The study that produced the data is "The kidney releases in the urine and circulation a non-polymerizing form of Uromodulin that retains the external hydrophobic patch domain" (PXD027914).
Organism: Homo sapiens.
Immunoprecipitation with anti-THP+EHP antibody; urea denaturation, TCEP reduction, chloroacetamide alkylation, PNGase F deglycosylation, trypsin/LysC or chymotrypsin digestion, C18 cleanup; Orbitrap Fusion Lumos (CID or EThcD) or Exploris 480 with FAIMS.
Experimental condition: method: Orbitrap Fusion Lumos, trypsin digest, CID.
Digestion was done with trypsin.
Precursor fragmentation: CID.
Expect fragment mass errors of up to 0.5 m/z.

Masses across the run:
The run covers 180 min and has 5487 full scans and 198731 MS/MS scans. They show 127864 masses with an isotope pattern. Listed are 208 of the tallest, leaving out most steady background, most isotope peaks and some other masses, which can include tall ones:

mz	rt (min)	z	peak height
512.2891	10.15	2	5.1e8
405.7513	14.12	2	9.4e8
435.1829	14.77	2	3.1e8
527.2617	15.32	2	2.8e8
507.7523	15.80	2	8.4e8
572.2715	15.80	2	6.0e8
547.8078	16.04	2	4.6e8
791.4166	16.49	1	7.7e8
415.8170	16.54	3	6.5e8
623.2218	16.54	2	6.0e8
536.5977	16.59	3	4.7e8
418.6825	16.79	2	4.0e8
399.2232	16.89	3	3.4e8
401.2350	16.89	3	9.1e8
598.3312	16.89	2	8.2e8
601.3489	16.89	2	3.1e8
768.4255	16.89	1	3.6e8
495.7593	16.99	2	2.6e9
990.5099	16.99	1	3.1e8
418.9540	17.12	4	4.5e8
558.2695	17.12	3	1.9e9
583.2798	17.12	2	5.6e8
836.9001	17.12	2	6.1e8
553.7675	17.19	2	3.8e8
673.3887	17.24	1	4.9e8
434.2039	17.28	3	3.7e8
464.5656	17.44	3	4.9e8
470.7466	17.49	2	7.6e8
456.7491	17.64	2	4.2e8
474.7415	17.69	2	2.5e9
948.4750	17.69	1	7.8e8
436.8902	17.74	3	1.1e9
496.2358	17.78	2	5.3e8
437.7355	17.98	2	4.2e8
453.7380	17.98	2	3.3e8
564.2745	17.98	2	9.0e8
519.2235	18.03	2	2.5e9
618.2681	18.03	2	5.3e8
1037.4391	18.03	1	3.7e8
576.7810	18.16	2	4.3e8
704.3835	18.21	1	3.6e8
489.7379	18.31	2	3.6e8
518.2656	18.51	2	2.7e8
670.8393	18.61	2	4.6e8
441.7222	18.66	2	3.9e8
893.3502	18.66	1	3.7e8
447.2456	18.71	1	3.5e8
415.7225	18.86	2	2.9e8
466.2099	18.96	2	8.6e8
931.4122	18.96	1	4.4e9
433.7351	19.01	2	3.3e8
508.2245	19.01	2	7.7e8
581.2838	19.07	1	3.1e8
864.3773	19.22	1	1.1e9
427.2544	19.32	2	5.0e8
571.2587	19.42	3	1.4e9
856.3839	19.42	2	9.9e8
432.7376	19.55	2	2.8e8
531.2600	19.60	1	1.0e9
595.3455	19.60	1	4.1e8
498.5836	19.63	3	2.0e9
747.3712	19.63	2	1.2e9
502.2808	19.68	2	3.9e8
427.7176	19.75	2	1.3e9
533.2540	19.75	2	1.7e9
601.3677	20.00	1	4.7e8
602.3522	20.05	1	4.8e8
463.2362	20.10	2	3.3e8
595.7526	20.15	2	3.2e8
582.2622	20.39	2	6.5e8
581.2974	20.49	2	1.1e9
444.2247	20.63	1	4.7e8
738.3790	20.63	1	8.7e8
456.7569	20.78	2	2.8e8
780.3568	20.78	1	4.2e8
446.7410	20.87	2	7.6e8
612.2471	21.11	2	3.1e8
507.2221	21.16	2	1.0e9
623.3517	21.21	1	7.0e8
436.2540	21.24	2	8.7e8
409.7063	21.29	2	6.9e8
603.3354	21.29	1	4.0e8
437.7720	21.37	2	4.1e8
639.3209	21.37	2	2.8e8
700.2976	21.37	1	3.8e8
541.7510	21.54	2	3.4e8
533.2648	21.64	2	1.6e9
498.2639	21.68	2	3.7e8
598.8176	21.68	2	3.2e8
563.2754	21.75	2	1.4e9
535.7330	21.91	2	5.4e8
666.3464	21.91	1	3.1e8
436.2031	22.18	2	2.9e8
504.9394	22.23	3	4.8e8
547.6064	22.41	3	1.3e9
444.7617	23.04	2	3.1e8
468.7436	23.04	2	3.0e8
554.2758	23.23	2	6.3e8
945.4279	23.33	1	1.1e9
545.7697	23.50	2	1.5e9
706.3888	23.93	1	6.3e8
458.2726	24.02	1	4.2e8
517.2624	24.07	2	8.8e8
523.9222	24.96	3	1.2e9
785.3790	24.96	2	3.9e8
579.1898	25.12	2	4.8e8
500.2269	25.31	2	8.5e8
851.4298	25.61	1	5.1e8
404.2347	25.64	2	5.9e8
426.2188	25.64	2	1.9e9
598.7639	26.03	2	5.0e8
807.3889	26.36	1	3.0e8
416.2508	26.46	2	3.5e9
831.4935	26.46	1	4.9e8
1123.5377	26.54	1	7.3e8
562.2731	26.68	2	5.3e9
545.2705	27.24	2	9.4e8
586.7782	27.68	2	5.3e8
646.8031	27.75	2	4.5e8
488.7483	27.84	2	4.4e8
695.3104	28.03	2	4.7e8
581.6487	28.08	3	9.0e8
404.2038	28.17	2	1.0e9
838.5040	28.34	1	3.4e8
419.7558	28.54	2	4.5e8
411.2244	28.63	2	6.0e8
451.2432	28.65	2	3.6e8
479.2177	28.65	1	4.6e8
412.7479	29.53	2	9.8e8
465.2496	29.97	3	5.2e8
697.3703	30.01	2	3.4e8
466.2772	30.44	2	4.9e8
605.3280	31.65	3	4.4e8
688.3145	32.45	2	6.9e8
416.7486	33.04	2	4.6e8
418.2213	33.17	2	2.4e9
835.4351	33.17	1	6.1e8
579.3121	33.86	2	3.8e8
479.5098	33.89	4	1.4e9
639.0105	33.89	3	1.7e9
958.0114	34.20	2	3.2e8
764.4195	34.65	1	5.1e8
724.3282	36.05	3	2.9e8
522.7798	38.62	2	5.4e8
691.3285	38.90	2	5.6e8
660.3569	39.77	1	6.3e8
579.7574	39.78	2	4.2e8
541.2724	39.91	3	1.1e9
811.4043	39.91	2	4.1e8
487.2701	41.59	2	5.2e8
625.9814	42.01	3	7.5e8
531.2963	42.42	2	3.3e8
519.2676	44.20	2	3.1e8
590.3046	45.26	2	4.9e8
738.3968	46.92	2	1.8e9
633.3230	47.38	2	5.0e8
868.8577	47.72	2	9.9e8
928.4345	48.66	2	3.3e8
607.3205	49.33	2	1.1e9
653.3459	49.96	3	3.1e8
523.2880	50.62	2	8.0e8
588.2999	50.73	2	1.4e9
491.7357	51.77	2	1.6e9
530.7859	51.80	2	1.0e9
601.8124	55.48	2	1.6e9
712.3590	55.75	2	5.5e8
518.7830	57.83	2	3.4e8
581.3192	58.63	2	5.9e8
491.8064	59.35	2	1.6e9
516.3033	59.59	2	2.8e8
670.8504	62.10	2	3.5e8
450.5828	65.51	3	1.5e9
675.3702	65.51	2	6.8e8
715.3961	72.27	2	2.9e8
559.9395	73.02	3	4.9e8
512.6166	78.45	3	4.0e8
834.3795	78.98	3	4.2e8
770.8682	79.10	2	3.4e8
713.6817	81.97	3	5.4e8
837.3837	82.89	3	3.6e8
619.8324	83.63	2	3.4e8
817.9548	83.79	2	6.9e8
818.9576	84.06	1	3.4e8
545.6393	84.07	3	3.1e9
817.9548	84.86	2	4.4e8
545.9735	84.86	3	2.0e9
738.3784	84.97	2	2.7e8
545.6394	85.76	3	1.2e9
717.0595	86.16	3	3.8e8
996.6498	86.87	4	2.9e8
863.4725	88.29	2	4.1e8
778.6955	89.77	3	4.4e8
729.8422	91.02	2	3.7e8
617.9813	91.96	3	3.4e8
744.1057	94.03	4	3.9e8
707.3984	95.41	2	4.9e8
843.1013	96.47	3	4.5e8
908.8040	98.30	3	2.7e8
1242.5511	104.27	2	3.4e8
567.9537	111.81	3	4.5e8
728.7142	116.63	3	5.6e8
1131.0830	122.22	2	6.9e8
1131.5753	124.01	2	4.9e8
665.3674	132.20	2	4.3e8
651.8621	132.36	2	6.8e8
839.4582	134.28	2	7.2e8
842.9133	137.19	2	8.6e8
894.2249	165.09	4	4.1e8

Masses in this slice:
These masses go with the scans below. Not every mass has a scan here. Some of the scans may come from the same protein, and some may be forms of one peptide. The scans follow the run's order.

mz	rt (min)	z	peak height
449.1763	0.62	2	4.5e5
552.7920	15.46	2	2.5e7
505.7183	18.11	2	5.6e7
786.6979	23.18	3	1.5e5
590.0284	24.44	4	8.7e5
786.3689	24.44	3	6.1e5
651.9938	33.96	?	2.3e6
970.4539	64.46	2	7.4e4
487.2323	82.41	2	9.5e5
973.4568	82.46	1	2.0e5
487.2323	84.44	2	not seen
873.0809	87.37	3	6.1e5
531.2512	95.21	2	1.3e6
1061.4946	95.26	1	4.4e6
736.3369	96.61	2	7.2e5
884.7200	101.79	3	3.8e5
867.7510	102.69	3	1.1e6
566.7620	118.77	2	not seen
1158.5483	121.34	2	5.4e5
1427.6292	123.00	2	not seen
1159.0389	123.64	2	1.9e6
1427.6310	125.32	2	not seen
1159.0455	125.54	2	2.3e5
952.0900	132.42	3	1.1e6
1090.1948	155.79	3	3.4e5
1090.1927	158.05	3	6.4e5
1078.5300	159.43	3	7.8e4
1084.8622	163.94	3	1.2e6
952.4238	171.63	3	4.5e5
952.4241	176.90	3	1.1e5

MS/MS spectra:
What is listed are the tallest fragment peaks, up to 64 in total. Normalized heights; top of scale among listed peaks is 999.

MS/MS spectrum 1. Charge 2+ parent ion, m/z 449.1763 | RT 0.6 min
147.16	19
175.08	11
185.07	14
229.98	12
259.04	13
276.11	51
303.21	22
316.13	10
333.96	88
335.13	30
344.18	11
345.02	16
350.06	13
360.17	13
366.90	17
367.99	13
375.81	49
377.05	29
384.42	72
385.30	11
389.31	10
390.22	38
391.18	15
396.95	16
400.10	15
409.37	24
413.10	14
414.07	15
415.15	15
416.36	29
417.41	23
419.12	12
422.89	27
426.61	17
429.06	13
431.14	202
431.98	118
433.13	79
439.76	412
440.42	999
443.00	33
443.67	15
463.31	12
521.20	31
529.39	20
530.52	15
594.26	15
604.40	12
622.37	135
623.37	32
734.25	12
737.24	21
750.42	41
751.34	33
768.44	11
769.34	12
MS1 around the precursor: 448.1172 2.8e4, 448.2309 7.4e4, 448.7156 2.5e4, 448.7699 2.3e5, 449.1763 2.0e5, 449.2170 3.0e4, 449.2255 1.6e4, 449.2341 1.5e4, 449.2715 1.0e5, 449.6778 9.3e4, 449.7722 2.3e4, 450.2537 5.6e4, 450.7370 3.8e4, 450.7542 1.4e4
Possible peptides: {"C[Carbamidomethyl]DTMNEK": "almost certain, 98%"}
What each peak is: precursor-H2O(2+) = 440.42, y5 = 622.37, y3 = 390.22, y5+i = 623.37, y4 = 521.20, y6 = 737.24

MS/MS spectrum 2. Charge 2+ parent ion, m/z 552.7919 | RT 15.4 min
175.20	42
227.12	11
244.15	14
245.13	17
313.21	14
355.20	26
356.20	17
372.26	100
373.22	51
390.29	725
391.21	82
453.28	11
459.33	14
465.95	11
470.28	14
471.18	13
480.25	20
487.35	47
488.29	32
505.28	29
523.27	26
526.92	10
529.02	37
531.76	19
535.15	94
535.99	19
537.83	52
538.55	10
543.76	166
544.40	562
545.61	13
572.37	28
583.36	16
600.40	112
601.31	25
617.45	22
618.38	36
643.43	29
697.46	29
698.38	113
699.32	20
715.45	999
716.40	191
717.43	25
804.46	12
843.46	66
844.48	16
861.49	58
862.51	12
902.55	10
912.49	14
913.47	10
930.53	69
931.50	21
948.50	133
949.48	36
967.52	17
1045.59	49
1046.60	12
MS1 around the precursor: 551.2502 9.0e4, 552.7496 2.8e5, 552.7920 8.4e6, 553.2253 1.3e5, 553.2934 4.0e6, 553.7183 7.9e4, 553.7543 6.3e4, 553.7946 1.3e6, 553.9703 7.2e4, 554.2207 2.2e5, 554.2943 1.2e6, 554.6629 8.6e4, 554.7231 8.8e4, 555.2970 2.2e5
Possible peptides: {"RSGSVIDQSR": "almost certain, 99%"}
What each peak is: b7 = 715.45, y3 = 390.29, b7+i = 716.40, precursor-H2O(2+) = 543.76, y9 = 948.50, b7-NH3 = 698.38, b6 = 600.40, y3-H2O = 372.26, y3+i = 391.21, y8 = 861.49, b5 = 487.35, y1 = 175.20, y9+i = 949.48, y5 = 618.38, y4 = 505.28, b7-H2O = 697.46, a6 = 572.37, b7-NH3+i = 699.32, y8+i = 862.51

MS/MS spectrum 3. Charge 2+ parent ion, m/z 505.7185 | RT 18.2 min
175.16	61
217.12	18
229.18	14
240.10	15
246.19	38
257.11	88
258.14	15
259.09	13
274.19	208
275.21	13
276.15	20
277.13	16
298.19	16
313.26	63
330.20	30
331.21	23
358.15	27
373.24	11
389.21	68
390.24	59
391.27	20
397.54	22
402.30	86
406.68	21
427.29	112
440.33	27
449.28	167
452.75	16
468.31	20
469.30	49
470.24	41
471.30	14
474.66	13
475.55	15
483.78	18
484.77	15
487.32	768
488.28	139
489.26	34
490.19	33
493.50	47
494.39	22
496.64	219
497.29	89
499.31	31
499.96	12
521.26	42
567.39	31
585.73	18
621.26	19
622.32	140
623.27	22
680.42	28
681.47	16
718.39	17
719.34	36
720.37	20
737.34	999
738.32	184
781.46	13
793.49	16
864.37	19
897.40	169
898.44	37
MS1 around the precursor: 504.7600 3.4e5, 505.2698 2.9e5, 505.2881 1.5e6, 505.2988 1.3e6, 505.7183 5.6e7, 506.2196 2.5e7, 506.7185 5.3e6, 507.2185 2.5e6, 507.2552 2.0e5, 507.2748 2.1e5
Against scan 1, this peptide measures about 113.08 Da heavier. Recurring here: that scan's y3, y4, y5 and y6.
Possible peptides: {"LC[Carbamidomethyl]DTMNEK": "almost certain, 99%"}
What each peak is: y6 = 737.34, precursor-H2O(2+) = 496.64, b2 = 274.19, y6+i = 738.32, y7 = 897.40, y7(2+) = 449.28, y5 = 622.32, b2-NH3 = 257.11, b3 = 389.21, y3 = 390.24, y4 = 521.26, a2 = 246.19, y7+i = 898.44, y6-H2O = 719.34, y5+i = 623.27, y3+i = 391.27

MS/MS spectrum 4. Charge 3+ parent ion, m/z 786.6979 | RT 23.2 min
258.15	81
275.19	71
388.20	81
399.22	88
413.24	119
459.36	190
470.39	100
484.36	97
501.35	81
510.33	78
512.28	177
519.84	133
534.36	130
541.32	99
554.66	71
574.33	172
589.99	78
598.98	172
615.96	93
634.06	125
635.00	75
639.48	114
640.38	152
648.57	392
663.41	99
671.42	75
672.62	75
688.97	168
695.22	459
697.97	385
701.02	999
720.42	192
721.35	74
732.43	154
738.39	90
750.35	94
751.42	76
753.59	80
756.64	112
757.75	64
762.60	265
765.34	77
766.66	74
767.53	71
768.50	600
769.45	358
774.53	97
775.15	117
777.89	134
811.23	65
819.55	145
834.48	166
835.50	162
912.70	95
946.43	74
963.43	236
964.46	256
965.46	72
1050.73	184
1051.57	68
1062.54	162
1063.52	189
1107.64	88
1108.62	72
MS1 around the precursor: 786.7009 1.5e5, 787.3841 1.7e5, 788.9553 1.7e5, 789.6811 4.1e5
Possible peptides: {"C[Carbamidomethyl]PHTRDSTIQVVEN[Deamidated]GESSQGR": "more likely than not, 70%"}
What each peak is: y19(3+) = 701.02, y19-H2O(3+) = 695.22, b11(2+) = 648.57, b12(2+) = 697.97, b13(2+) = 762.60, y9 = 964.46, y7 = 720.42, y10 = 1063.52, b10(2+) = 598.98, b12-H2O(2+) = 688.97, y5 = 534.36, b11-H2O(2+) = 639.48, y6 = 663.41, b6-NH3 = 750.35, b2 = 258.15, b10-H2O(2+) = 589.99, y7+i = 721.35, y9-H2O = 946.43, y9+i = 965.46

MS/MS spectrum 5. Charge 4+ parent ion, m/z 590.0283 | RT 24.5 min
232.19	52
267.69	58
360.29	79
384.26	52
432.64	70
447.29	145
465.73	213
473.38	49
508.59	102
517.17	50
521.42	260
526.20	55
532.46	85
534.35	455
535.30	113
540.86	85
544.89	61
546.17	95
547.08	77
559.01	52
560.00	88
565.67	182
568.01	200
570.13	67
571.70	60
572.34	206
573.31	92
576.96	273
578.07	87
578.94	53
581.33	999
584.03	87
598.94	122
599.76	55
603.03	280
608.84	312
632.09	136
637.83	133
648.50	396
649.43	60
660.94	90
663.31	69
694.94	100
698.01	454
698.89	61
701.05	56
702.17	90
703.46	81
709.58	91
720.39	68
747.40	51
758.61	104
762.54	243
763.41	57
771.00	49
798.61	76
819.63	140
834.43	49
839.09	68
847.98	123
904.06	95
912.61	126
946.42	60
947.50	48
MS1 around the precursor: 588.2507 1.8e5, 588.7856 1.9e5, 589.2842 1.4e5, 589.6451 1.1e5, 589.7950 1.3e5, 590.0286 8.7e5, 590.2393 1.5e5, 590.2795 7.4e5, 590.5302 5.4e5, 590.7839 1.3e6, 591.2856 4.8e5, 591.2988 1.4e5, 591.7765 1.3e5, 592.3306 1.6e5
Possible peptides: {"C[Carbamidomethyl]PHTRDSTIQVVENGESSQGR": "almost certain, 99%"}
What each peak is: y11(2+) = 581.33, y5 = 534.35, b12(2+) = 698.01, b11(2+) = 648.50, b16(3+) = 608.84, b13(2+) = 762.54, b12(3+) = 465.73, y4 = 447.29, b14(2+) = 819.63, b17(3+) = 637.83, b16(2+) = 912.61, b15(2+) = 847.98, b10(2+) = 598.94, y5+i = 535.30, b19(3+) = 709.58, y13(2+) or y7-H2O = 702.17, y3 = 360.29, y6 = 663.31, y7 = 720.39, y9-NH3 = 946.42, y5(2+) = 267.69, y2 = 232.19, b6(2+) = 384.26, y8 = 834.43

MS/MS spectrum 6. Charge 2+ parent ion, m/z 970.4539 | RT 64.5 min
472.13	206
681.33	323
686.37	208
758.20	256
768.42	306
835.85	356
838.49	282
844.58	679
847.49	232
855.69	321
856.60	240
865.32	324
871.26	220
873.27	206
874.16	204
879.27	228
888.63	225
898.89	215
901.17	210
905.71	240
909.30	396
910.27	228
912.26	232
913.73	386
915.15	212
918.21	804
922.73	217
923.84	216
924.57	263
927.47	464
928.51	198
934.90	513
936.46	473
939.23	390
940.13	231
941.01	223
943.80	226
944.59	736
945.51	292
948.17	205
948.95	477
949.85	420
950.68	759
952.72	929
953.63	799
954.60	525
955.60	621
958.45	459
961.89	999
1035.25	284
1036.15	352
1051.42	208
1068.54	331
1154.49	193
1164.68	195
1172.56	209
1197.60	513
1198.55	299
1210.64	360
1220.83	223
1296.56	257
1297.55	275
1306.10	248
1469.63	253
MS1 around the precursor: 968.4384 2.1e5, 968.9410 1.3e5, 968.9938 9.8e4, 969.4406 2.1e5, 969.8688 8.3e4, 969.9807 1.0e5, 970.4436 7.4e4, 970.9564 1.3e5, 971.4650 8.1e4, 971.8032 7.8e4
Possible peptides: {"DSTIQVVENGESSQGRFS": "highly likely, 90%"}
What each peak is: precursor-H2O(2+) = 961.89, b17(2+) = 918.21, b16(2+) or a8 = 844.58, y11 = 1197.60, y10 = 1068.54, y6 = 681.33, y7 = 768.42, y11+i = 1198.55, y12 = 1296.56, b11 = 1172.56, y10-NH3 = 1051.42, b11-H2O = 1154.49

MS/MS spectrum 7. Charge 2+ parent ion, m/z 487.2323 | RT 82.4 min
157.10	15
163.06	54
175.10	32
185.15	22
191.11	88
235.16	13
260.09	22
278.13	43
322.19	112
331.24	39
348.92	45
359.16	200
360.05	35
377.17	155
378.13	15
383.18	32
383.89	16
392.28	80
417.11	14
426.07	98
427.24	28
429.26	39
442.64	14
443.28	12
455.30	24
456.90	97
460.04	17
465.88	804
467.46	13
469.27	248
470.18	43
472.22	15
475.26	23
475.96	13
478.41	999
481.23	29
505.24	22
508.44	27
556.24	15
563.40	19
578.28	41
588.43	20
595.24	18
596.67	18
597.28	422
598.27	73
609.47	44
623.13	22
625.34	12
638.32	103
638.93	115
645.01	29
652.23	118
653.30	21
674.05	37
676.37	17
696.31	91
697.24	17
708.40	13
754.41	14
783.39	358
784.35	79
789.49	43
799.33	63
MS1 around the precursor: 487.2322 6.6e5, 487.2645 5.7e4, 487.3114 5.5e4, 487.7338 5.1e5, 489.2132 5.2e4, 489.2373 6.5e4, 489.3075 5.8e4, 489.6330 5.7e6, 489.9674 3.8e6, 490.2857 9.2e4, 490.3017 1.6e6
Possible peptides: {"[Carbamyl]-FSVQM[Oxidation]FR": "highly likely, 90%"}
What each peak is: precursor-H2O(2+) = 478.41, y4 = 597.28, y6 = 783.39, y3 = 469.27, b3-H2O = 359.16, b3 = 377.17, b5 = 652.23, y2 = 322.19, y5 = 696.31, b1 = 191.11, y6(2+) = 392.28, y6+i = 784.35, y4+i = 598.27, b6 = 799.33, a1 = 163.06, y3+i = 470.18, b2 = 278.13, b3-H2O+i = 360.05, y1 = 175.10, b2-H2O = 260.09, b4 = 505.24, b5+i = 653.30, y5+i = 697.24, b3+i = 378.13

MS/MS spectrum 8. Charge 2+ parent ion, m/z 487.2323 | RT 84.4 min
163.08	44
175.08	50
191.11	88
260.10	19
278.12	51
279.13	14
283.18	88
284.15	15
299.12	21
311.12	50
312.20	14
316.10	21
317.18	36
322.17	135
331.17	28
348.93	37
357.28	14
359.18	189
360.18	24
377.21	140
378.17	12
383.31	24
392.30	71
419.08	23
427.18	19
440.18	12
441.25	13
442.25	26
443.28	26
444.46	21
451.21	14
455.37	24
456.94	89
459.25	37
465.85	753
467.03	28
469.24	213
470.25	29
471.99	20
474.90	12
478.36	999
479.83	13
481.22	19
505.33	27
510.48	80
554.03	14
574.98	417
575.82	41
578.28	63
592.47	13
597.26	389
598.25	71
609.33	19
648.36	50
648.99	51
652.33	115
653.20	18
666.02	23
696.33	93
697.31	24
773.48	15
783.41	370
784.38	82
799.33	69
The same precursor as scan 7, but 2 min later. The peaks in common include that scan's b6, y1, y2, y3, y4, y5, y6 and y6(2+).
Possible peptides: {"[Carbamyl]-FSVQM[Oxidation]FR": "highly likely, 90%"}
What each peak is: precursor-H2O(2+) = 478.36, y4 = 597.26, y6 = 783.41, y3 = 469.24, b3-H2O = 359.18, b3 = 377.21, y2 = 322.17, b5 = 652.33, y5 = 696.33, b1 = 191.11, y6+i = 784.38, y6(2+) = 392.30, y4+i = 598.25, b6 = 799.33, b2 = 278.12, y1 = 175.08, a1 = 163.08, y3+i = 470.25, b4 = 505.33, y5+i = 697.31, y4(2+) = 299.12, b5+i = 653.20, b3+i = 378.17

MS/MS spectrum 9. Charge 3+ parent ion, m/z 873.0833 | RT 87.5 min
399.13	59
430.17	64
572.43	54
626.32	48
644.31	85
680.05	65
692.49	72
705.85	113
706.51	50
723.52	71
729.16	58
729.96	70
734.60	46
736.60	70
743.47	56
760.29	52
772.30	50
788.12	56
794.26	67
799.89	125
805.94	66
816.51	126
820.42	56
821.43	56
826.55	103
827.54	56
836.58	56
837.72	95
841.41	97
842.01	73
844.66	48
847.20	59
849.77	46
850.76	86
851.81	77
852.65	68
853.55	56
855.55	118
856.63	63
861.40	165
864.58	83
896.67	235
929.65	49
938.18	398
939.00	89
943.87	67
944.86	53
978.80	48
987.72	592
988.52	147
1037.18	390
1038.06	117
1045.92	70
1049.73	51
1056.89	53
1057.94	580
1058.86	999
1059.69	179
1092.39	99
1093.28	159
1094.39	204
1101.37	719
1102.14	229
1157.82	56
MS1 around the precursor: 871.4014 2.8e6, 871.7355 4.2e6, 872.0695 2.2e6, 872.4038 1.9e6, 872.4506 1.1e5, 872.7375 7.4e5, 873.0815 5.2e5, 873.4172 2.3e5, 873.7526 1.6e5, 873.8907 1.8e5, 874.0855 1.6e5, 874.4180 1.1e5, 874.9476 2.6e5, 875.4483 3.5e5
Possible peptides: {"DSTIQVVENGESSQGRFSVQM[Oxidation]FR": "almost certain, 99%"}
What each peak is: y19(2+) = 1101.37, y17(2+) = 987.72, y16(2+) = 938.18, y18(2+) = 1037.18, y14(2+) = 816.51, b8-NH3 = 855.55, b6 = 644.31, y15-H2O(2+) = 864.58, y12(2+) = 723.52, y11(2+) = 680.05, b8-NH3+i = 856.63, y13(2+) = 788.12, b7 = 743.47, b6-H2O = 626.32

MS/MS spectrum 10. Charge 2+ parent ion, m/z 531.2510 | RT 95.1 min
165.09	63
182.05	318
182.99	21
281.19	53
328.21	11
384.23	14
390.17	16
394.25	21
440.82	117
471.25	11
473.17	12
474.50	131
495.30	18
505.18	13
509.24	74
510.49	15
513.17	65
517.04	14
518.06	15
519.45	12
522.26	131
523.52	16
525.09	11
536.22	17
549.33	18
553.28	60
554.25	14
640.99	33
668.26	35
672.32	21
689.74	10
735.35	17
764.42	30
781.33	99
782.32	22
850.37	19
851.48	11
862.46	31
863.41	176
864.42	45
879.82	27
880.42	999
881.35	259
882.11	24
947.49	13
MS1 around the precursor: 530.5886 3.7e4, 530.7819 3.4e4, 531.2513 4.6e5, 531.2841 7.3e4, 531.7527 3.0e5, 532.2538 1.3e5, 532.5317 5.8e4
Possible peptides: {"FAGNYDLVY": "almost certain, 99%"}
What each peak is: b8 = 880.42, y1 = 182.05, b8+i = 881.35, b8-NH3 = 863.41, precursor-H2O(2+) = 522.26, b7 = 781.33, y4 = 509.24, y1-NH3 = 165.09, b5 = 553.28, y2 = 281.19, b8-NH3+i = 864.42, b6 = 668.26, b8-H2O = 862.46, b7-NH3 = 764.42, b7+i = 782.32, y5 = 672.32, y3 = 394.25, b4 = 390.17, b5+i = 554.25

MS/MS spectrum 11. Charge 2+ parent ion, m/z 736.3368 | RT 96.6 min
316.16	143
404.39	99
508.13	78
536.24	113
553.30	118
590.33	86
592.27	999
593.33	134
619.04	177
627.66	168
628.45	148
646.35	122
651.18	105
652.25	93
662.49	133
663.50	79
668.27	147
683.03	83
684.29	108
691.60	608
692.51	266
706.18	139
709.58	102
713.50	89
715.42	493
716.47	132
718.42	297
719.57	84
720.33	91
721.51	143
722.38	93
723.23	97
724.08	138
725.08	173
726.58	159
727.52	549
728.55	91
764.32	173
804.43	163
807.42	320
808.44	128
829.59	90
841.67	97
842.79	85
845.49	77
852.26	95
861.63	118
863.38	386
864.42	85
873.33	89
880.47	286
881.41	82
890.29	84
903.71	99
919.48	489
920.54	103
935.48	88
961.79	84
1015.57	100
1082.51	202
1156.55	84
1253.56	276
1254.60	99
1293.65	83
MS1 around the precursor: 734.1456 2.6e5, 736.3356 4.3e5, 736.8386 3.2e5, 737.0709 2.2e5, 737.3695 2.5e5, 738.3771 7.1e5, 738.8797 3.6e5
Compared with scan 10, this peptide measures about 410.17 Da heavier. The peaks in common include that scan's b5, b6 and b8. Shifted by that mass: that scan's y1 to 592.27 (y4 here), y3 to 804.43 (y6 here), y4 to 919.48 (y7 here), y5 to 1082.51 (y8 here).
Possible peptides: {"FAGNYDLVYLHC[Carbamidomethyl]": "almost certain, 99%"}
What each peak is: y4 = 592.27, precursor-H2O(2+) = 727.52, y7 = 919.48, b8-NH3 = 863.38, b8 = 880.47, y10 = 1253.56, y8 = 1082.51, b7-NH3 = 764.32, y6 = 804.43, b6 = 668.27, y2 = 316.16, y4+i = 593.33, b5 = 553.30, b5-NH3 = 536.24, b6-NH3 = 651.18, y7+i = 920.54, y10+i = 1254.60, b8-NH3+i = 864.42, b10 = 1156.55, b11 = 1293.65, b8+i = 881.41

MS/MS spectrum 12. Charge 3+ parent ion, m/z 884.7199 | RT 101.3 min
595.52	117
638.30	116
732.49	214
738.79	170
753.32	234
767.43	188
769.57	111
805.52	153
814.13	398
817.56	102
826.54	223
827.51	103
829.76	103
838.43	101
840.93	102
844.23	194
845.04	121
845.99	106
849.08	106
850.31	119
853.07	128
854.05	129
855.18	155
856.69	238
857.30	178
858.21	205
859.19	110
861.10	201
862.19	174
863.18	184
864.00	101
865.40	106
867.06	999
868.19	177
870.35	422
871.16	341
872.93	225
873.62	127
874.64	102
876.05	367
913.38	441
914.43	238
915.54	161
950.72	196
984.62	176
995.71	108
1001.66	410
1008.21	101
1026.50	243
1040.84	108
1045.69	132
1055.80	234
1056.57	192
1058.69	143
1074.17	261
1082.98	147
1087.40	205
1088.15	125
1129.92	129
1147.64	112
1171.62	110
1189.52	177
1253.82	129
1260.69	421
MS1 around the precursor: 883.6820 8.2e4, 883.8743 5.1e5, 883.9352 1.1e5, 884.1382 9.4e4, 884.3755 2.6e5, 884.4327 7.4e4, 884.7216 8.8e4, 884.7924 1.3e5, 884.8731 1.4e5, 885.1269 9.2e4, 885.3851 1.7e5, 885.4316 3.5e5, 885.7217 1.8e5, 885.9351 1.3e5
Possible peptides: {"GNYDLVYLHC[Carbamidomethyl]EVYLC[Carbamidomethyl]DTM[Oxidation]NEK": "almost certain, 99%"}
What each peak is: y7 = 913.38, b14(2+) = 870.35, b13(2+) = 814.13, y8 = 1026.50, y6 = 753.32, b12(2+) = 732.49, y13(2+) = 858.21, b15(2+) = 950.72, y9 = 1189.52, b17(2+) = 1058.69, y16(2+) = 1045.69, b20(2+) = 1253.82, y5 = 638.30, b16(2+) = 1008.21

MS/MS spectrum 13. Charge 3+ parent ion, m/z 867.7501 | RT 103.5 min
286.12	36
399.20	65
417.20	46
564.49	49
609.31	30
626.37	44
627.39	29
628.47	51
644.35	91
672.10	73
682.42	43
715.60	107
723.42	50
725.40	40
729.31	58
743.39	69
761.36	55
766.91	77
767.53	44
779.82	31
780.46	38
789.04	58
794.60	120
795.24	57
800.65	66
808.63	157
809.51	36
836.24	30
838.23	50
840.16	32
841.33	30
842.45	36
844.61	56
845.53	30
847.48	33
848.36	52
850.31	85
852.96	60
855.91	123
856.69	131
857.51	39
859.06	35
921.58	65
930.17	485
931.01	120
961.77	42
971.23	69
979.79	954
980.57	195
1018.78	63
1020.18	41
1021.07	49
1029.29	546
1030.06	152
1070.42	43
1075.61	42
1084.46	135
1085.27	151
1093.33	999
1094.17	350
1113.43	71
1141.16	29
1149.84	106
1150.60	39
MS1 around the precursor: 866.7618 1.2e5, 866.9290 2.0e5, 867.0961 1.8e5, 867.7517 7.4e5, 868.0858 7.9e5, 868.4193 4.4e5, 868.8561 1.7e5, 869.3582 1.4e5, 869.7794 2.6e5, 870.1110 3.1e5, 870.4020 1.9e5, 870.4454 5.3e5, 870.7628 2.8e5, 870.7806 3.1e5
Compared with scan 9, the neutral mass is about 16.00 Da lighter. The peaks in common include scan 9's b6 and b7. Moved by the same mass, divided by the ion's charge: scan 9's y12(2+) to 715.60, y13(2+) to 779.82, y14(2+) to 808.63, y16(2+) to 930.17, y17(2+) to 979.79.
Possible peptides: {"DSTIQVVENGESSQGRFSVQMFR": "almost certain, 99%"}
What each peak is: y19(2+) = 1093.33, y17(2+) = 979.79, y18(2+) = 1029.29, y16(2+) = 930.17, y14(2+) = 808.63, y19-NH3(2+) or y19-H2O(2+) = 1084.46, y15-H2O(2+) = 856.69, y21-H2O(3+) = 794.60, y12(2+) = 715.60, y20(2+) = 1149.84, b6 = 644.35, b7 = 743.39, b4-H2O = 399.20, b4 = 417.20, y6 = 767.53, b6-H2O = 626.37, y8 = 1070.42, b7-H2O = 725.40, b3-H2O = 286.12, y13(2+) = 779.82

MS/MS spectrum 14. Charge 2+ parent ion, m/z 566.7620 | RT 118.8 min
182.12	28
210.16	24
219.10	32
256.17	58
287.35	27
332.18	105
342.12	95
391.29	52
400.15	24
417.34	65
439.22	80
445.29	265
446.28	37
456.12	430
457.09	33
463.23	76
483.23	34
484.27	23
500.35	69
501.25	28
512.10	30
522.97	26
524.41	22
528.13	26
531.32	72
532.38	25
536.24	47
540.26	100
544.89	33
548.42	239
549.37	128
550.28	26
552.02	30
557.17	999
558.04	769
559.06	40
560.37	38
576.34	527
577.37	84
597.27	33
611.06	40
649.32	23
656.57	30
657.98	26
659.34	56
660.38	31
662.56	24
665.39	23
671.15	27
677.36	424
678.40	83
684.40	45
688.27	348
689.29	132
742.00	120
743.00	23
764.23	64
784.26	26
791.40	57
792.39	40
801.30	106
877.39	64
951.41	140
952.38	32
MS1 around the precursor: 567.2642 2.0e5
Possible peptides: {"FALLMTNC[Carbamidomethyl]Y": "almost certain, 99%"}
What each peak is: y4 = 557.17, b5 = 576.34, y3 = 456.12, b6 = 677.36, y5 = 688.27, b4 = 445.29, b8 = 951.41, y5+i = 689.29, y6 = 801.30, b3 = 332.18, y4-NH3 = 540.26, y2 = 342.12, b5+i = 577.37, b6+i = 678.40, b7 = 791.40, b6-H2O = 659.34, b4+i = 446.28, y3+i = 457.09, b8+i = 952.38, b2 = 219.10, b6-H2O+i = 660.38, y1 = 182.12, y6-NH3 = 784.26, a6 = 649.32

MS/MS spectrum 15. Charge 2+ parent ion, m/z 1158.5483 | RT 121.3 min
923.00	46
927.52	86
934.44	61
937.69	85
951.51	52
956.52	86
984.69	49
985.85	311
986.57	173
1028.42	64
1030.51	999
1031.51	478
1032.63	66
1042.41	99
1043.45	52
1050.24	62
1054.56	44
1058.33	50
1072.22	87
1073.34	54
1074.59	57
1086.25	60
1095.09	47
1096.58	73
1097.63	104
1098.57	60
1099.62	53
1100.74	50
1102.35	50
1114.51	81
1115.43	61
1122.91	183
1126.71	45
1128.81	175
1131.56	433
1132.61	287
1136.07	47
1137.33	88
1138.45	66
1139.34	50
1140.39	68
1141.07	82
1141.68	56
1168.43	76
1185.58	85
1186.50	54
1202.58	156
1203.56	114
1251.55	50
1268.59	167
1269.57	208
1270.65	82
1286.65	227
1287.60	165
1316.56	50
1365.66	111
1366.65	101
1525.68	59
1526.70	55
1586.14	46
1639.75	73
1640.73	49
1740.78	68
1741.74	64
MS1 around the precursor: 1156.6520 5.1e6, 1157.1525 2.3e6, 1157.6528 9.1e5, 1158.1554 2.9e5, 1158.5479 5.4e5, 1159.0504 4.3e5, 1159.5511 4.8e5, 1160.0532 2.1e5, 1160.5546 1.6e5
Against scan 14, the neutral mass is about 1183.57 Da heavier. Shared peaks include scan 14's b8. Shifted by that mass: that scan's y1 to 1365.66 (y13 here), y2 to 1525.68 (y14 here), y3 to 1639.75 (y15 here), y4 to 1740.78 (y16 here).
Possible peptides: {"FALLMTNC[Carbamidomethyl]YATPSSN[Deamidated]ATDPLK": "more likely than not, 80%"}
What each peak is: y10 = 1030.51, y10+i = 1031.51, y11 = 1131.56, y11+i = 1132.61, b11 = 1286.65, b11-NH3 = 1269.57, b11-H2O = 1268.59, b11+i = 1287.60, y12 = 1202.58, y12+i = 1203.56, y13 = 1365.66, b9-NH3 = 1097.63, y17-H2O(2+) = 927.52, b10 = 1185.58, b11-NH3+i = 1270.65, b9 = 1114.51, b10-NH3 = 1168.43, y15 = 1639.75, b9-H2O = 1096.58, y16 = 1740.78, y16+i = 1741.74, b8-NH3 = 934.44, b9+i = 1115.43, b9-NH3+i = 1098.57, y14 = 1525.68, y14+i = 1526.70, b10+i = 1186.50, b8 = 951.51, y15+i = 1640.73

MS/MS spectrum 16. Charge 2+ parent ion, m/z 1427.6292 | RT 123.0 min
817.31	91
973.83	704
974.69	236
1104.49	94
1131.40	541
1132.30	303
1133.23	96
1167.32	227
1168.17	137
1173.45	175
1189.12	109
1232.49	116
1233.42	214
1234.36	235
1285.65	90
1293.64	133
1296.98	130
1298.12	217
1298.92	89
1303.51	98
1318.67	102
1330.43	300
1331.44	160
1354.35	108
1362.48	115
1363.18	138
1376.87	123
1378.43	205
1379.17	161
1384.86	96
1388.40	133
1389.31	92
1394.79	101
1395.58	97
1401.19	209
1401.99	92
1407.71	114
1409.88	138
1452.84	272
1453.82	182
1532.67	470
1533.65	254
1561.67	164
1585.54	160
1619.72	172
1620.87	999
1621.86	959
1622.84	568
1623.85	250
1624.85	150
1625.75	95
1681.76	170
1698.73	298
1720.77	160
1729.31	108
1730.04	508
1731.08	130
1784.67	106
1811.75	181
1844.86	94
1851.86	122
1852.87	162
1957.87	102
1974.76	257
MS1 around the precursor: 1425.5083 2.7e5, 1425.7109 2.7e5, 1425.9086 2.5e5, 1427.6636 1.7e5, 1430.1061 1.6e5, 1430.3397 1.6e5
Against scan 11, the neutral mass is about 1382.58 Da heavier. Shared peaks include that scan's b11. Shifted by that mass: scan 11's y2 to 1698.73 (y13 here), y4 to 1974.76 (y15 here).
Possible peptides: {"FAGNYDLVYLHC[Carbamidomethyl]EVYLC[Carbamidomethyl]DTMNEK": "highly likely, 90%"}
What each peak is: y13 = 1698.73, y15 = 1974.76, y14 = 1811.75, y9 = 1173.45, b14 = 1681.76, y12 = 1561.67, b11 = 1293.64, b16 = 1957.87, y21(2+) = 1318.67, b15 = 1844.86

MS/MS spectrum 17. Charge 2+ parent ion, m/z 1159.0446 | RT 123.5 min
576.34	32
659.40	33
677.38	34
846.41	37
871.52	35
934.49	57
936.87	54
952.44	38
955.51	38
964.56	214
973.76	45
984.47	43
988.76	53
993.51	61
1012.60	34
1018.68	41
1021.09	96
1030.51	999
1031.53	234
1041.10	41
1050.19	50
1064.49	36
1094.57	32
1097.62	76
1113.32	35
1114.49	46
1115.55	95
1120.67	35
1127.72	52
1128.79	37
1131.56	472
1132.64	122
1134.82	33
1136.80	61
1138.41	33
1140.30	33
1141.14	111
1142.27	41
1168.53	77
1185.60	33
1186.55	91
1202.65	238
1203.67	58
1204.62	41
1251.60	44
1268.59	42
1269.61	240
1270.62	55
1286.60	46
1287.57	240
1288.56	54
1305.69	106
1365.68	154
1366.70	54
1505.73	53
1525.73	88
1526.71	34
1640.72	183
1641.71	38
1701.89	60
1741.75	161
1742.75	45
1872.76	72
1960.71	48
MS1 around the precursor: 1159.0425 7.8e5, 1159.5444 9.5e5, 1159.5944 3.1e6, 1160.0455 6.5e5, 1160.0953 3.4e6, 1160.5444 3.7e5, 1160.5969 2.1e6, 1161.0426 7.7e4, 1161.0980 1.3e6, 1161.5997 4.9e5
Compared with scan 14, the neutral mass is about 1184.57 Da heavier. Shared peaks include that scan's b5 and b6. Moved by the same mass: that scan's y3 to 1640.72 (y15 here), y4 to 1741.75 (y16 here), y5 to 1872.76 (y17 here).
Possible peptides: {"FALLMTN[Deamidated]C[Carbamidomethyl]YATPSSN[Deamidated]ATDPLK": "almost certain, 99%"}
What each peak is: y10 = 1030.51, y11 = 1131.56, b11-H2O = 1269.61, b11 = 1287.57, y12 = 1202.65, y10+i = 1031.53, y15 = 1640.72, y16 = 1741.75, y13 = 1365.68, y11+i = 1132.64, b9 = 1115.55, b10 = 1186.55, y14 = 1525.73, b10-H2O = 1168.53, b9-H2O = 1097.62, y17 = 1872.76, y18(2+) = 993.51, y12+i = 1203.67, b8-H2O = 934.49, b11+i = 1288.56, y17(2+) = 936.87, y19(2+) = 1050.19, b18 = 1960.71, y11-NH3 = 1114.49, y16+i = 1742.75, b8 = 952.44, y15+i = 1641.71, y8 = 846.41, y16(2+) = 871.52, b6 = 677.38, y10-H2O = 1012.60, y14+i = 1526.71, b6-H2O = 659.40, y12-NH3 = 1185.60, b5 = 576.34

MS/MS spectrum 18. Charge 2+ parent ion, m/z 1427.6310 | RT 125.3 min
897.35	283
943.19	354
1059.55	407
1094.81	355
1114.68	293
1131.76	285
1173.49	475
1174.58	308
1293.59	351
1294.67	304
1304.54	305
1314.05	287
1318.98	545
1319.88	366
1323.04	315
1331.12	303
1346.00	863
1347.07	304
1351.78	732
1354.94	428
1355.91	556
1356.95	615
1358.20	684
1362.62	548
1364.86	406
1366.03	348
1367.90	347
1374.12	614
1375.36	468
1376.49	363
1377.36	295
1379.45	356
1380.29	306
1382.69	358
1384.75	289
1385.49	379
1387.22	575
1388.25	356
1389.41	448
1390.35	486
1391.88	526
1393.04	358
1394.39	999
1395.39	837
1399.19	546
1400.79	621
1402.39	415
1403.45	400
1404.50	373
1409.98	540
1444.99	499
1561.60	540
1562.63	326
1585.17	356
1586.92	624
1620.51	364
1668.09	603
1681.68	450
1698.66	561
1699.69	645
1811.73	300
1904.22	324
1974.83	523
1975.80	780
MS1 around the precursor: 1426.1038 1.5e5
Same precursor as scan 16, but 2 min later. Shared peaks include scan 16's b11, b14, y9, y12, y13, y14 and y15.
Possible peptides: {"FAGNYDLVYLHC[Carbamidomethyl]EVYLC[Carbamidomethyl]DTMNEK": "highly likely, 90%"}
What each peak is: y15+i = 1975.80, y13+i = 1699.69, y13 = 1698.66, y12 = 1561.60, y15 = 1974.83, y9 = 1173.49, b14 = 1681.68, b11 = 1293.59, y12+i = 1562.63, y9+i = 1174.58, b11+i = 1294.67, y14 = 1811.73, y11-NH3 = 1384.75, y7 = 897.35

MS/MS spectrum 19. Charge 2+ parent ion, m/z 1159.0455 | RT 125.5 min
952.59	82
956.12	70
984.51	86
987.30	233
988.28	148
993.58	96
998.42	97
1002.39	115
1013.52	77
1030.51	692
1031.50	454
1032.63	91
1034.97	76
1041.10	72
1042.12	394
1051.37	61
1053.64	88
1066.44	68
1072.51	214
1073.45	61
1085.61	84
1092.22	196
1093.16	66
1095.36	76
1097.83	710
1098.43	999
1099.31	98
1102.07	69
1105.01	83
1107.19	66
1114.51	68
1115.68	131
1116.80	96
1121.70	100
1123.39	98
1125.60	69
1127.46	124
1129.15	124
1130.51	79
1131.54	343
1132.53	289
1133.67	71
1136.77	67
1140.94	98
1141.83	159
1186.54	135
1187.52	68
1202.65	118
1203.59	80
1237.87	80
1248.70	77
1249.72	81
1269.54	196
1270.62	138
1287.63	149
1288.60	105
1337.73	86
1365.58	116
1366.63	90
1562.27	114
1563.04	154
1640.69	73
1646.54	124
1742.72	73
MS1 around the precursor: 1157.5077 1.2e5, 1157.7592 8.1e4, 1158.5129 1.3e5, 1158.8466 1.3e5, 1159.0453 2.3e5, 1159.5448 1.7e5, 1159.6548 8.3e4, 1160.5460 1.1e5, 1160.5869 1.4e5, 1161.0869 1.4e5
Same precursor as scan 17, but 2 min later. The peaks in common include that scan's b10, b11, y10, y11, y12, y13, y15 and y18(2+).
Possible peptides: {"FALLMTN[Deamidated]C[Carbamidomethyl]YATPSSN[Deamidated]ATDPLK": "more likely than not, 80%"}
What each peak is: b9-NH3 = 1098.43, y10 = 1030.51, y10+i = 1031.50, y11 = 1131.54, y11+i = 1132.53, b11-H2O = 1269.54, b11 = 1287.63, b11-H2O+i = 1270.62, b10 = 1186.54, y12 = 1202.65, y13 = 1365.58, b11+i = 1288.60, b9-NH3+i = 1099.31, y18(2+) = 993.58, y20(2+) = 1085.61, b8 = 952.59, y12+i = 1203.59, y10-NH3 = 1013.52, y15 = 1640.69, y19-H2O(2+) = 1041.10, b10+i = 1187.52, y11-NH3 = 1114.51

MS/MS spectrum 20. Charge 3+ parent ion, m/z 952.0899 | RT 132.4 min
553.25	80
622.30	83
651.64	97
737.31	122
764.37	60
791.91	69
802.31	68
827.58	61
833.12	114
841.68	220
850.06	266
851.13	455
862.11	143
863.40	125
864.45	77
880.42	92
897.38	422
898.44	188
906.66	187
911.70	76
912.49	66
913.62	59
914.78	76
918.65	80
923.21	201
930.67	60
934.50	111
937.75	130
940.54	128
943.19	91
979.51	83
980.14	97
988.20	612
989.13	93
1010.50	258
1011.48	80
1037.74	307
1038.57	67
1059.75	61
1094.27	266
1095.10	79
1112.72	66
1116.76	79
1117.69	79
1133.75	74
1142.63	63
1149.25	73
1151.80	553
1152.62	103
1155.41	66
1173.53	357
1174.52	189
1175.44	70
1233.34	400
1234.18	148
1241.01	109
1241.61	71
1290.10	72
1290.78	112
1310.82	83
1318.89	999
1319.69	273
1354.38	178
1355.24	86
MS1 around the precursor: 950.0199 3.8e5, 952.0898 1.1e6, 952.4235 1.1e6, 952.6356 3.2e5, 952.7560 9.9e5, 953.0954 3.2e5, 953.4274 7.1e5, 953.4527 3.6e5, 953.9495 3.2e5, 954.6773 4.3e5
Relative to scan 3, the neutral mass is about 1843.83 Da heavier. The peaks in common include scan 3's y5, y6 and y7.
Possible peptides: {"FAGNYDLVYLHC[Carbamidomethyl]EVYLC[Carbamidomethyl]DTMNEK": "almost certain, 99%"}
What each peak is: y21(2+) = 1318.89, y15(2+) = 988.20, y18(2+) = 1151.80, y7 = 897.38, y19(2+) or b20(2+) = 1233.34, y9 = 1173.53, y16(2+) = 1037.74, y17(2+) = 1094.27, y13(2+) = 850.06, y8 = 1010.50, b14(2+) = 841.68, b15(2+) = 923.21, y9+i = 1174.52, y7+i = 898.44, y14(2+) = 906.66, y22(2+) = 1354.38, b8-NH3 = 863.40, y6 = 737.31, b8 = 880.42, y5 = 622.30, y8+i = 1011.48, b5 = 553.25, b8-NH3+i = 864.45, b13(2+) = 791.91, y18-H2O(2+) = 1142.63, b17(2+) = 1059.75, b7-NH3 = 764.37

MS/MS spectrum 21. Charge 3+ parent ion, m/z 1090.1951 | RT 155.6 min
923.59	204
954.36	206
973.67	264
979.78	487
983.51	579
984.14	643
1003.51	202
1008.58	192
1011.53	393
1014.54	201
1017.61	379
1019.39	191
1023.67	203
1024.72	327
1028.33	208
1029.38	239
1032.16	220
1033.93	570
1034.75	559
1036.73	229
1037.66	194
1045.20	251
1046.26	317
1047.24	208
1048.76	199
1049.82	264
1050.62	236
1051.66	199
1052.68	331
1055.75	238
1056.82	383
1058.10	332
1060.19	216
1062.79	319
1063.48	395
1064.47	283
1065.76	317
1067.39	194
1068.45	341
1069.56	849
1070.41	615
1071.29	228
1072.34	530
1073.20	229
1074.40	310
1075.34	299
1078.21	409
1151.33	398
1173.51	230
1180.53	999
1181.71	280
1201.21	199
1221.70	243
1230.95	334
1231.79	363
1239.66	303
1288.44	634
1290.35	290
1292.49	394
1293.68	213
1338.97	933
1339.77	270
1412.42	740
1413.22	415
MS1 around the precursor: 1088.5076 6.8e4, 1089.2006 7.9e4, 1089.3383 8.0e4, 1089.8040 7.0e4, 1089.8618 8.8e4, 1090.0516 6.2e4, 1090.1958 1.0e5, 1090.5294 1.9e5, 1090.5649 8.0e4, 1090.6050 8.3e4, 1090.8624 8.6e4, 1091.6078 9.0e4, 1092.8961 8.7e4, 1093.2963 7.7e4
Possible peptides: {"FALLM[Oxidation]TNC[Carbamidomethyl]YATPSSN[Deamidated]ATDPLKYFIIQDR selected as M+1": "more likely than not, 80%", "FALLM[Oxidation]TN[Deamidated]C[Carbamidomethyl]YATPSSN[Deamidated]ATDPLKYFIIQDR": "less likely, 10%"}
What each peak is for the leading candidate: y23(2+) = 1338.97, y19(2+) = 1069.56, y24(2+) = 1412.42, y22(2+) = 1288.44, y17(2+) = 983.51, y18(2+) = 1033.93, y20(2+) = 1151.33, y10 = 1292.49, y21(2+) = 1230.95, y10+i = 1293.68, y7 = 954.36

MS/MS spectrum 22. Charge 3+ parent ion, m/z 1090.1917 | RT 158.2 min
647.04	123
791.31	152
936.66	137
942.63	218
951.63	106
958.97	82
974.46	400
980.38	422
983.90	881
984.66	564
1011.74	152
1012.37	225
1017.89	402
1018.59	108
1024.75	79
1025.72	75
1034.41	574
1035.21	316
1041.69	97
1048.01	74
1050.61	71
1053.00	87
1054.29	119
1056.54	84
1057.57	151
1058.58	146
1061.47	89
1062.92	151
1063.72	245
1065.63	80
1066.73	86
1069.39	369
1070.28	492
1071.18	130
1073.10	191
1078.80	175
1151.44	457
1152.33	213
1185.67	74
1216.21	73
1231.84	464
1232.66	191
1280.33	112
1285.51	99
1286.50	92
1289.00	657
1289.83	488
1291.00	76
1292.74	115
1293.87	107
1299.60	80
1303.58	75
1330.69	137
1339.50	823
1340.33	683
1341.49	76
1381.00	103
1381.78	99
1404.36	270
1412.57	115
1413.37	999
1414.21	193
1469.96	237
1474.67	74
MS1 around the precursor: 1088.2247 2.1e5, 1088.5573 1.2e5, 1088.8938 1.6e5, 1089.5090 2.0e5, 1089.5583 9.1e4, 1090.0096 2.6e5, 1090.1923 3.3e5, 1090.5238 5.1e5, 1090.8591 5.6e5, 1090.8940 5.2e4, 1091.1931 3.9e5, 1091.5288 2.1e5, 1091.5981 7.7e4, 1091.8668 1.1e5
Possible peptides: {"FALLM[Oxidation]TN[Deamidated]C[Carbamidomethyl]YATPSSN[Deamidated]ATDPLKYFIIQDR": "less likely, 25%", "FALLM[Oxidation]TNC[Carbamidomethyl]YATPSSN[Deamidated]ATDPLKYFIIQ[Deamidated]DR": "less likely, 15%"}
What each peak is for the leading candidate: y17(2+) = 983.90, y23(2+) = 1339.50, y22(2+) = 1289.00, y18(2+) = 1034.41, y20(2+) = 1151.44, y26(3+) = 1017.89, y19(2+) = 1069.39, y6 or b7-NH3 = 791.31, y10(2+) = 647.04, y24(2+) = 1412.57, y10 = 1292.74, y10+i = 1293.87, b11-H2O = 1285.51, b11-H2O+i = 1286.50, y8-NH3 = 1065.63, b11 = 1303.58, b10-NH3 = 1185.67

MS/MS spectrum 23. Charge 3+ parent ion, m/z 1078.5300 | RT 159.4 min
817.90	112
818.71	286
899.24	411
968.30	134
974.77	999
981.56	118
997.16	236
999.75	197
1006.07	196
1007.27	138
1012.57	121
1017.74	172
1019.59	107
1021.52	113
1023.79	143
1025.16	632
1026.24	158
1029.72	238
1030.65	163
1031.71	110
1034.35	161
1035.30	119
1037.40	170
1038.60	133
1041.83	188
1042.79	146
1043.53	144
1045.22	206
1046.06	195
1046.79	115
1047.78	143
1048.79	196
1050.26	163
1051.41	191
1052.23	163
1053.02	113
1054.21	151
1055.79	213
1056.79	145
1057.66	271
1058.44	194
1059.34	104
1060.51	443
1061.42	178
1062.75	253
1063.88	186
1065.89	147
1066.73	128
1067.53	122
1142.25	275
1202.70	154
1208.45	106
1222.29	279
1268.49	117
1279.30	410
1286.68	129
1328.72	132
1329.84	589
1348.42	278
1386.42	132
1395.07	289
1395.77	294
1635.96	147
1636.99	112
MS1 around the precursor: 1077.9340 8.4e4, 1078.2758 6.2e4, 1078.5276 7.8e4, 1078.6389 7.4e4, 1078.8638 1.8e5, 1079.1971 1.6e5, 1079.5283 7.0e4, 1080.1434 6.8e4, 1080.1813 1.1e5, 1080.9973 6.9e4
Possible peptides: {"FALLMTNC[Carbamidomethyl]YATPSSN[Ammonia-loss]ATDPLKYFIIQDR": "less likely, 25%", "FALLMTNC[Carbamidomethyl]YATPSSNATDPLKYFIIQ[Ammonia-loss]DR": "less likely, 10%"}
What each peak is for the leading candidate: y17(2+) = 974.77, y18(2+) = 1025.16, y23(2+) = 1329.84, y19(2+) = 1060.51, y22(2+) = 1279.30, y24(2+) = 1395.07, y21(2+) or b22(2+) = 1222.29, y20(2+) = 1142.25, b11 = 1286.68, b11-H2O = 1268.49

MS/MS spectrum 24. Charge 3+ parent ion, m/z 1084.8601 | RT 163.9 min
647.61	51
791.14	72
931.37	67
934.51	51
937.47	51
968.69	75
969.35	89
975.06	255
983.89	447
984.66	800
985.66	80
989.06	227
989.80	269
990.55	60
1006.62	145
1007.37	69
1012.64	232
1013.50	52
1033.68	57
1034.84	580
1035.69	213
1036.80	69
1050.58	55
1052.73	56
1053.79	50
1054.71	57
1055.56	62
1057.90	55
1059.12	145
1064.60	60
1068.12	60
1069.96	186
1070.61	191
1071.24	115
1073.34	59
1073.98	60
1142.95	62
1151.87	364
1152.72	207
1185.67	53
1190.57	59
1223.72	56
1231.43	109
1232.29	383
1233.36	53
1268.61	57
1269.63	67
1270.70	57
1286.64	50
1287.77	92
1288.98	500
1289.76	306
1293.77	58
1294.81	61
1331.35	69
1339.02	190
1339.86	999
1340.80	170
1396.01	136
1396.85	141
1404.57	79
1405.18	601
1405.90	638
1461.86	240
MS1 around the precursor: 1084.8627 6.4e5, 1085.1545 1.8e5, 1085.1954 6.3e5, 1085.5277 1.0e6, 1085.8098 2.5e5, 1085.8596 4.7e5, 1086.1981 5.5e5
Possible peptides: {"FALLMTNC[Carbamidomethyl]YATPSSN[Deamidated]ATDPLKYFIIQ[Deamidated]DR": "more likely than not, 75%"}
What each peak is: y18(2+) = 1034.84, y22(2+) = 1288.98, y17(2+) = 983.89, y20(2+) = 1151.87, y23(2+) = 1339.02, y19(2+) = 1069.96, b22(2+) or y21(2+) = 1231.43, y24(2+) = 1404.57, b11-NH3 = 1269.63, y10 = 1293.77, b11-NH3+i = 1270.70, b11-H2O = 1268.61, b10 = 1185.67, b8-NH3 = 934.51, y7-H2O = 937.47, b11 = 1286.64

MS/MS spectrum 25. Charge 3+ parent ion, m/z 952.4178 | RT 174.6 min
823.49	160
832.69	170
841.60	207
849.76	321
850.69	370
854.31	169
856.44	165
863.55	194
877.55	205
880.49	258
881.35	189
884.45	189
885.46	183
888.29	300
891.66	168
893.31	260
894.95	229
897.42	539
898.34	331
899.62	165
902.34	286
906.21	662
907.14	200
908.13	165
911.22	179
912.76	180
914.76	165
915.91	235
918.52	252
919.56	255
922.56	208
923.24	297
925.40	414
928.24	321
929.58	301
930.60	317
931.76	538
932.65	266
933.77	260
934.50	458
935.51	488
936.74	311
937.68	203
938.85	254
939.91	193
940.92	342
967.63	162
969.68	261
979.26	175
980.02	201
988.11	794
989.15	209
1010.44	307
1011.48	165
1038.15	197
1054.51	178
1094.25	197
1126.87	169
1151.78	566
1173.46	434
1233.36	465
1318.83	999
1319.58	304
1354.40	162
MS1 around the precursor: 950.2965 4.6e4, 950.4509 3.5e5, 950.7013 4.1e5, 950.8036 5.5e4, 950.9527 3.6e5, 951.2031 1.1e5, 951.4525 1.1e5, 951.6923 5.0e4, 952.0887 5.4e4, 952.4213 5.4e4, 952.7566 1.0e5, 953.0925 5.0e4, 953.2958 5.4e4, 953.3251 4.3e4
Against scan 20, this peptide measures about 0.98 Da heavier. Shared peaks include that scan's y7, y8, y9, y13(2+), y14(2+), y15(2+), y17(2+) and y18(2+).
Possible peptides: {"FAGN[Deamidated]YDLVYLHC[Carbamidomethyl]EVYLC[Carbamidomethyl]DTMNEK": "more likely than not, 70%"}
What each peak is: y15(2+) = 988.11, y14(2+) = 906.21, y18(2+) = 1151.78, y7 = 897.42, y19(2+) or b20(2+) = 1233.36, y9 = 1173.46, y7+i = 898.34, y13(2+) = 849.76, y8 = 1010.44, b16(2+) = 980.02, y17(2+) = 1094.25, y8+i = 1011.48

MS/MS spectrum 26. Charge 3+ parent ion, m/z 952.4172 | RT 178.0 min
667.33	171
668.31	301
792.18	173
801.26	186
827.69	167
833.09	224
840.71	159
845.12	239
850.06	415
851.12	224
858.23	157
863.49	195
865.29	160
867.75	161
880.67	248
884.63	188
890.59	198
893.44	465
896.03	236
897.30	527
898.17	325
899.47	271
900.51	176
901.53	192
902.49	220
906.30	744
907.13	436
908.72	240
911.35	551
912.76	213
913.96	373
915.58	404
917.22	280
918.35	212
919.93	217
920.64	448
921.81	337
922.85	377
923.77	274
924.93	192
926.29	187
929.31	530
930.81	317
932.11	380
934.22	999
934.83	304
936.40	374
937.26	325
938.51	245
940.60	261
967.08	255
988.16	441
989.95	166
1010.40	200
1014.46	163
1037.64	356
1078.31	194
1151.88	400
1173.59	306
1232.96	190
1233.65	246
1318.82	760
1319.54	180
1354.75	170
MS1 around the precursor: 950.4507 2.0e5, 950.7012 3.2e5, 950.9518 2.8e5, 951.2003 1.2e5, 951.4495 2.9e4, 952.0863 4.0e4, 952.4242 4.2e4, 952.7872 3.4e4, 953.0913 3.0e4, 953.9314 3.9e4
Relative to scan 20, the neutral mass is about 0.98 Da heavier. Recurring here: scan 20's y8, y9, y13(2+), y14(2+), y15(2+), y16(2+), y18(2+) and y22(2+).
Possible peptides: {"FAGN[Deamidated]YDLVYLHC[Carbamidomethyl]EVYLC[Carbamidomethyl]DTMNEK": "about even, 50%", "FAGNYDLVYLHC[Carbamidomethyl]EVYLC[Carbamidomethyl]DTMNEK selected as M+1": "less likely, 10%"}
What each peak is for the leading candidate: y14(2+) = 906.30, y7 = 897.30, y15(2+) = 988.16, y13(2+) = 850.06, y18(2+) = 1151.88, y16(2+) = 1037.64, y7+i = 898.17, y9 = 1173.59, b14-H2O(2+) = 833.09, y8 = 1010.40, b8-H2O = 863.49, y19(2+) = 1232.96, y21(2+) = 1319.54, y22(2+) = 1354.75

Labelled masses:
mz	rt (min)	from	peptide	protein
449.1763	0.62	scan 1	C[Carbamidomethyl]DTMNEK	UMOD
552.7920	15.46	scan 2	RSGSVIDQSR	UMOD
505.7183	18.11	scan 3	LC[Carbamidomethyl]DTMNEK	UMOD
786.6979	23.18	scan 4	C[Carbamidomethyl]PHTRDSTIQVVEN[Deamidated]GESSQGR (uncertain)	UMOD, if the peptide is right
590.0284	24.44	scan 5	C[Carbamidomethyl]PHTRDSTIQVVENGESSQGR	UMOD
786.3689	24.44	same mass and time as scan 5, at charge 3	C[Carbamidomethyl]PHTRDSTIQVVENGESSQGR	UMOD
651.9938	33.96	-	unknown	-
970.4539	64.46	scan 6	DSTIQVVENGESSQGRFS	UMOD
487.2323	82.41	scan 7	[Carbamyl]-FSVQM[Oxidation]FR	UMOD
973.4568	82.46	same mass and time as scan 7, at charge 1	[Carbamyl]-FSVQM[Oxidation]FR	UMOD
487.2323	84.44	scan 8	[Carbamyl]-FSVQM[Oxidation]FR	UMOD
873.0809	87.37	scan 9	DSTIQVVENGESSQGRFSVQM[Oxidation]FR	UMOD
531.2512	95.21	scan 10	FAGNYDLVY	UMOD
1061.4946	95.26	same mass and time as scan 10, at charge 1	FAGNYDLVY	UMOD
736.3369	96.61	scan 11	FAGNYDLVYLHC[Carbamidomethyl]	UMOD
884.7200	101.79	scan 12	GNYDLVYLHC[Carbamidomethyl]EVYLC[Carbamidomethyl]DTM[Oxidation]NEK	UMOD
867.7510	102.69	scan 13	DSTIQVVENGESSQGRFSVQMFR	UMOD
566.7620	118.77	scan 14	FALLMTNC[Carbamidomethyl]Y	UMOD
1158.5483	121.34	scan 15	FALLMTNC[Carbamidomethyl]YATPSSN[Deamidated]ATDPLK (uncertain)	UMOD, if the peptide is right
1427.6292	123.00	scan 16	FAGNYDLVYLHC[Carbamidomethyl]EVYLC[Carbamidomethyl]DTMNEK	UMOD
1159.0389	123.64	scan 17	FALLMTN[Deamidated]C[Carbamidomethyl]YATPSSN[Deamidated]ATDPLK	UMOD
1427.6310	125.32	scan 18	FAGNYDLVYLHC[Carbamidomethyl]EVYLC[Carbamidomethyl]DTMNEK	UMOD
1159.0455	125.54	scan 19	FALLMTN[Deamidated]C[Carbamidomethyl]YATPSSN[Deamidated]ATDPLK (uncertain)	UMOD, if the peptide is right
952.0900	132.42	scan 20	FAGNYDLVYLHC[Carbamidomethyl]EVYLC[Carbamidomethyl]DTMNEK	UMOD
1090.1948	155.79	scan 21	FALLM[Oxidation]TNC[Carbamidomethyl]YATPSSN[Deamidated]ATDPLKYFIIQDR selected as M+1 (uncertain)	UMOD
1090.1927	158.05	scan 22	FALLM[Oxidation]TN[Deamidated]C[Carbamidomethyl]YATPSSN[Deamidated]ATDPLKYFIIQDR (only a guess)	UMOD, if the peptide is right
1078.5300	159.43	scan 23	FALLMTNC[Carbamidomethyl]YATPSSN[Ammonia-loss]ATDPLKYFIIQDR (only a guess)	UMOD, if the peptide is right
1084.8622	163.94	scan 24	FALLMTNC[Carbamidomethyl]YATPSSN[Deamidated]ATDPLKYFIIQ[Deamidated]DR (uncertain)	UMOD, if the peptide is right
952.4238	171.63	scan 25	FAGN[Deamidated]YDLVYLHC[Carbamidomethyl]EVYLC[Carbamidomethyl]DTMNEK (uncertain)	UMOD, if the peptide is right
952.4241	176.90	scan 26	FAGN[Deamidated]YDLVYLHC[Carbamidomethyl]EVYLC[Carbamidomethyl]DTMNEK (uncertain)	UMOD, if the peptide is right

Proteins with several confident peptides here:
- Scans 1, 2, 3, 5, 6, 7, 8, 9, 10, 11, 12, 13, 14, 16, 17, 18, 20 and 21: 14 peptides of Uromodulin (UMOD, P07911). These scans cover residues 499-577 and 588-597 of its 640 residues. Scans 4, 15, 19, 22, 23, 24, 25 and 26 may belong here too.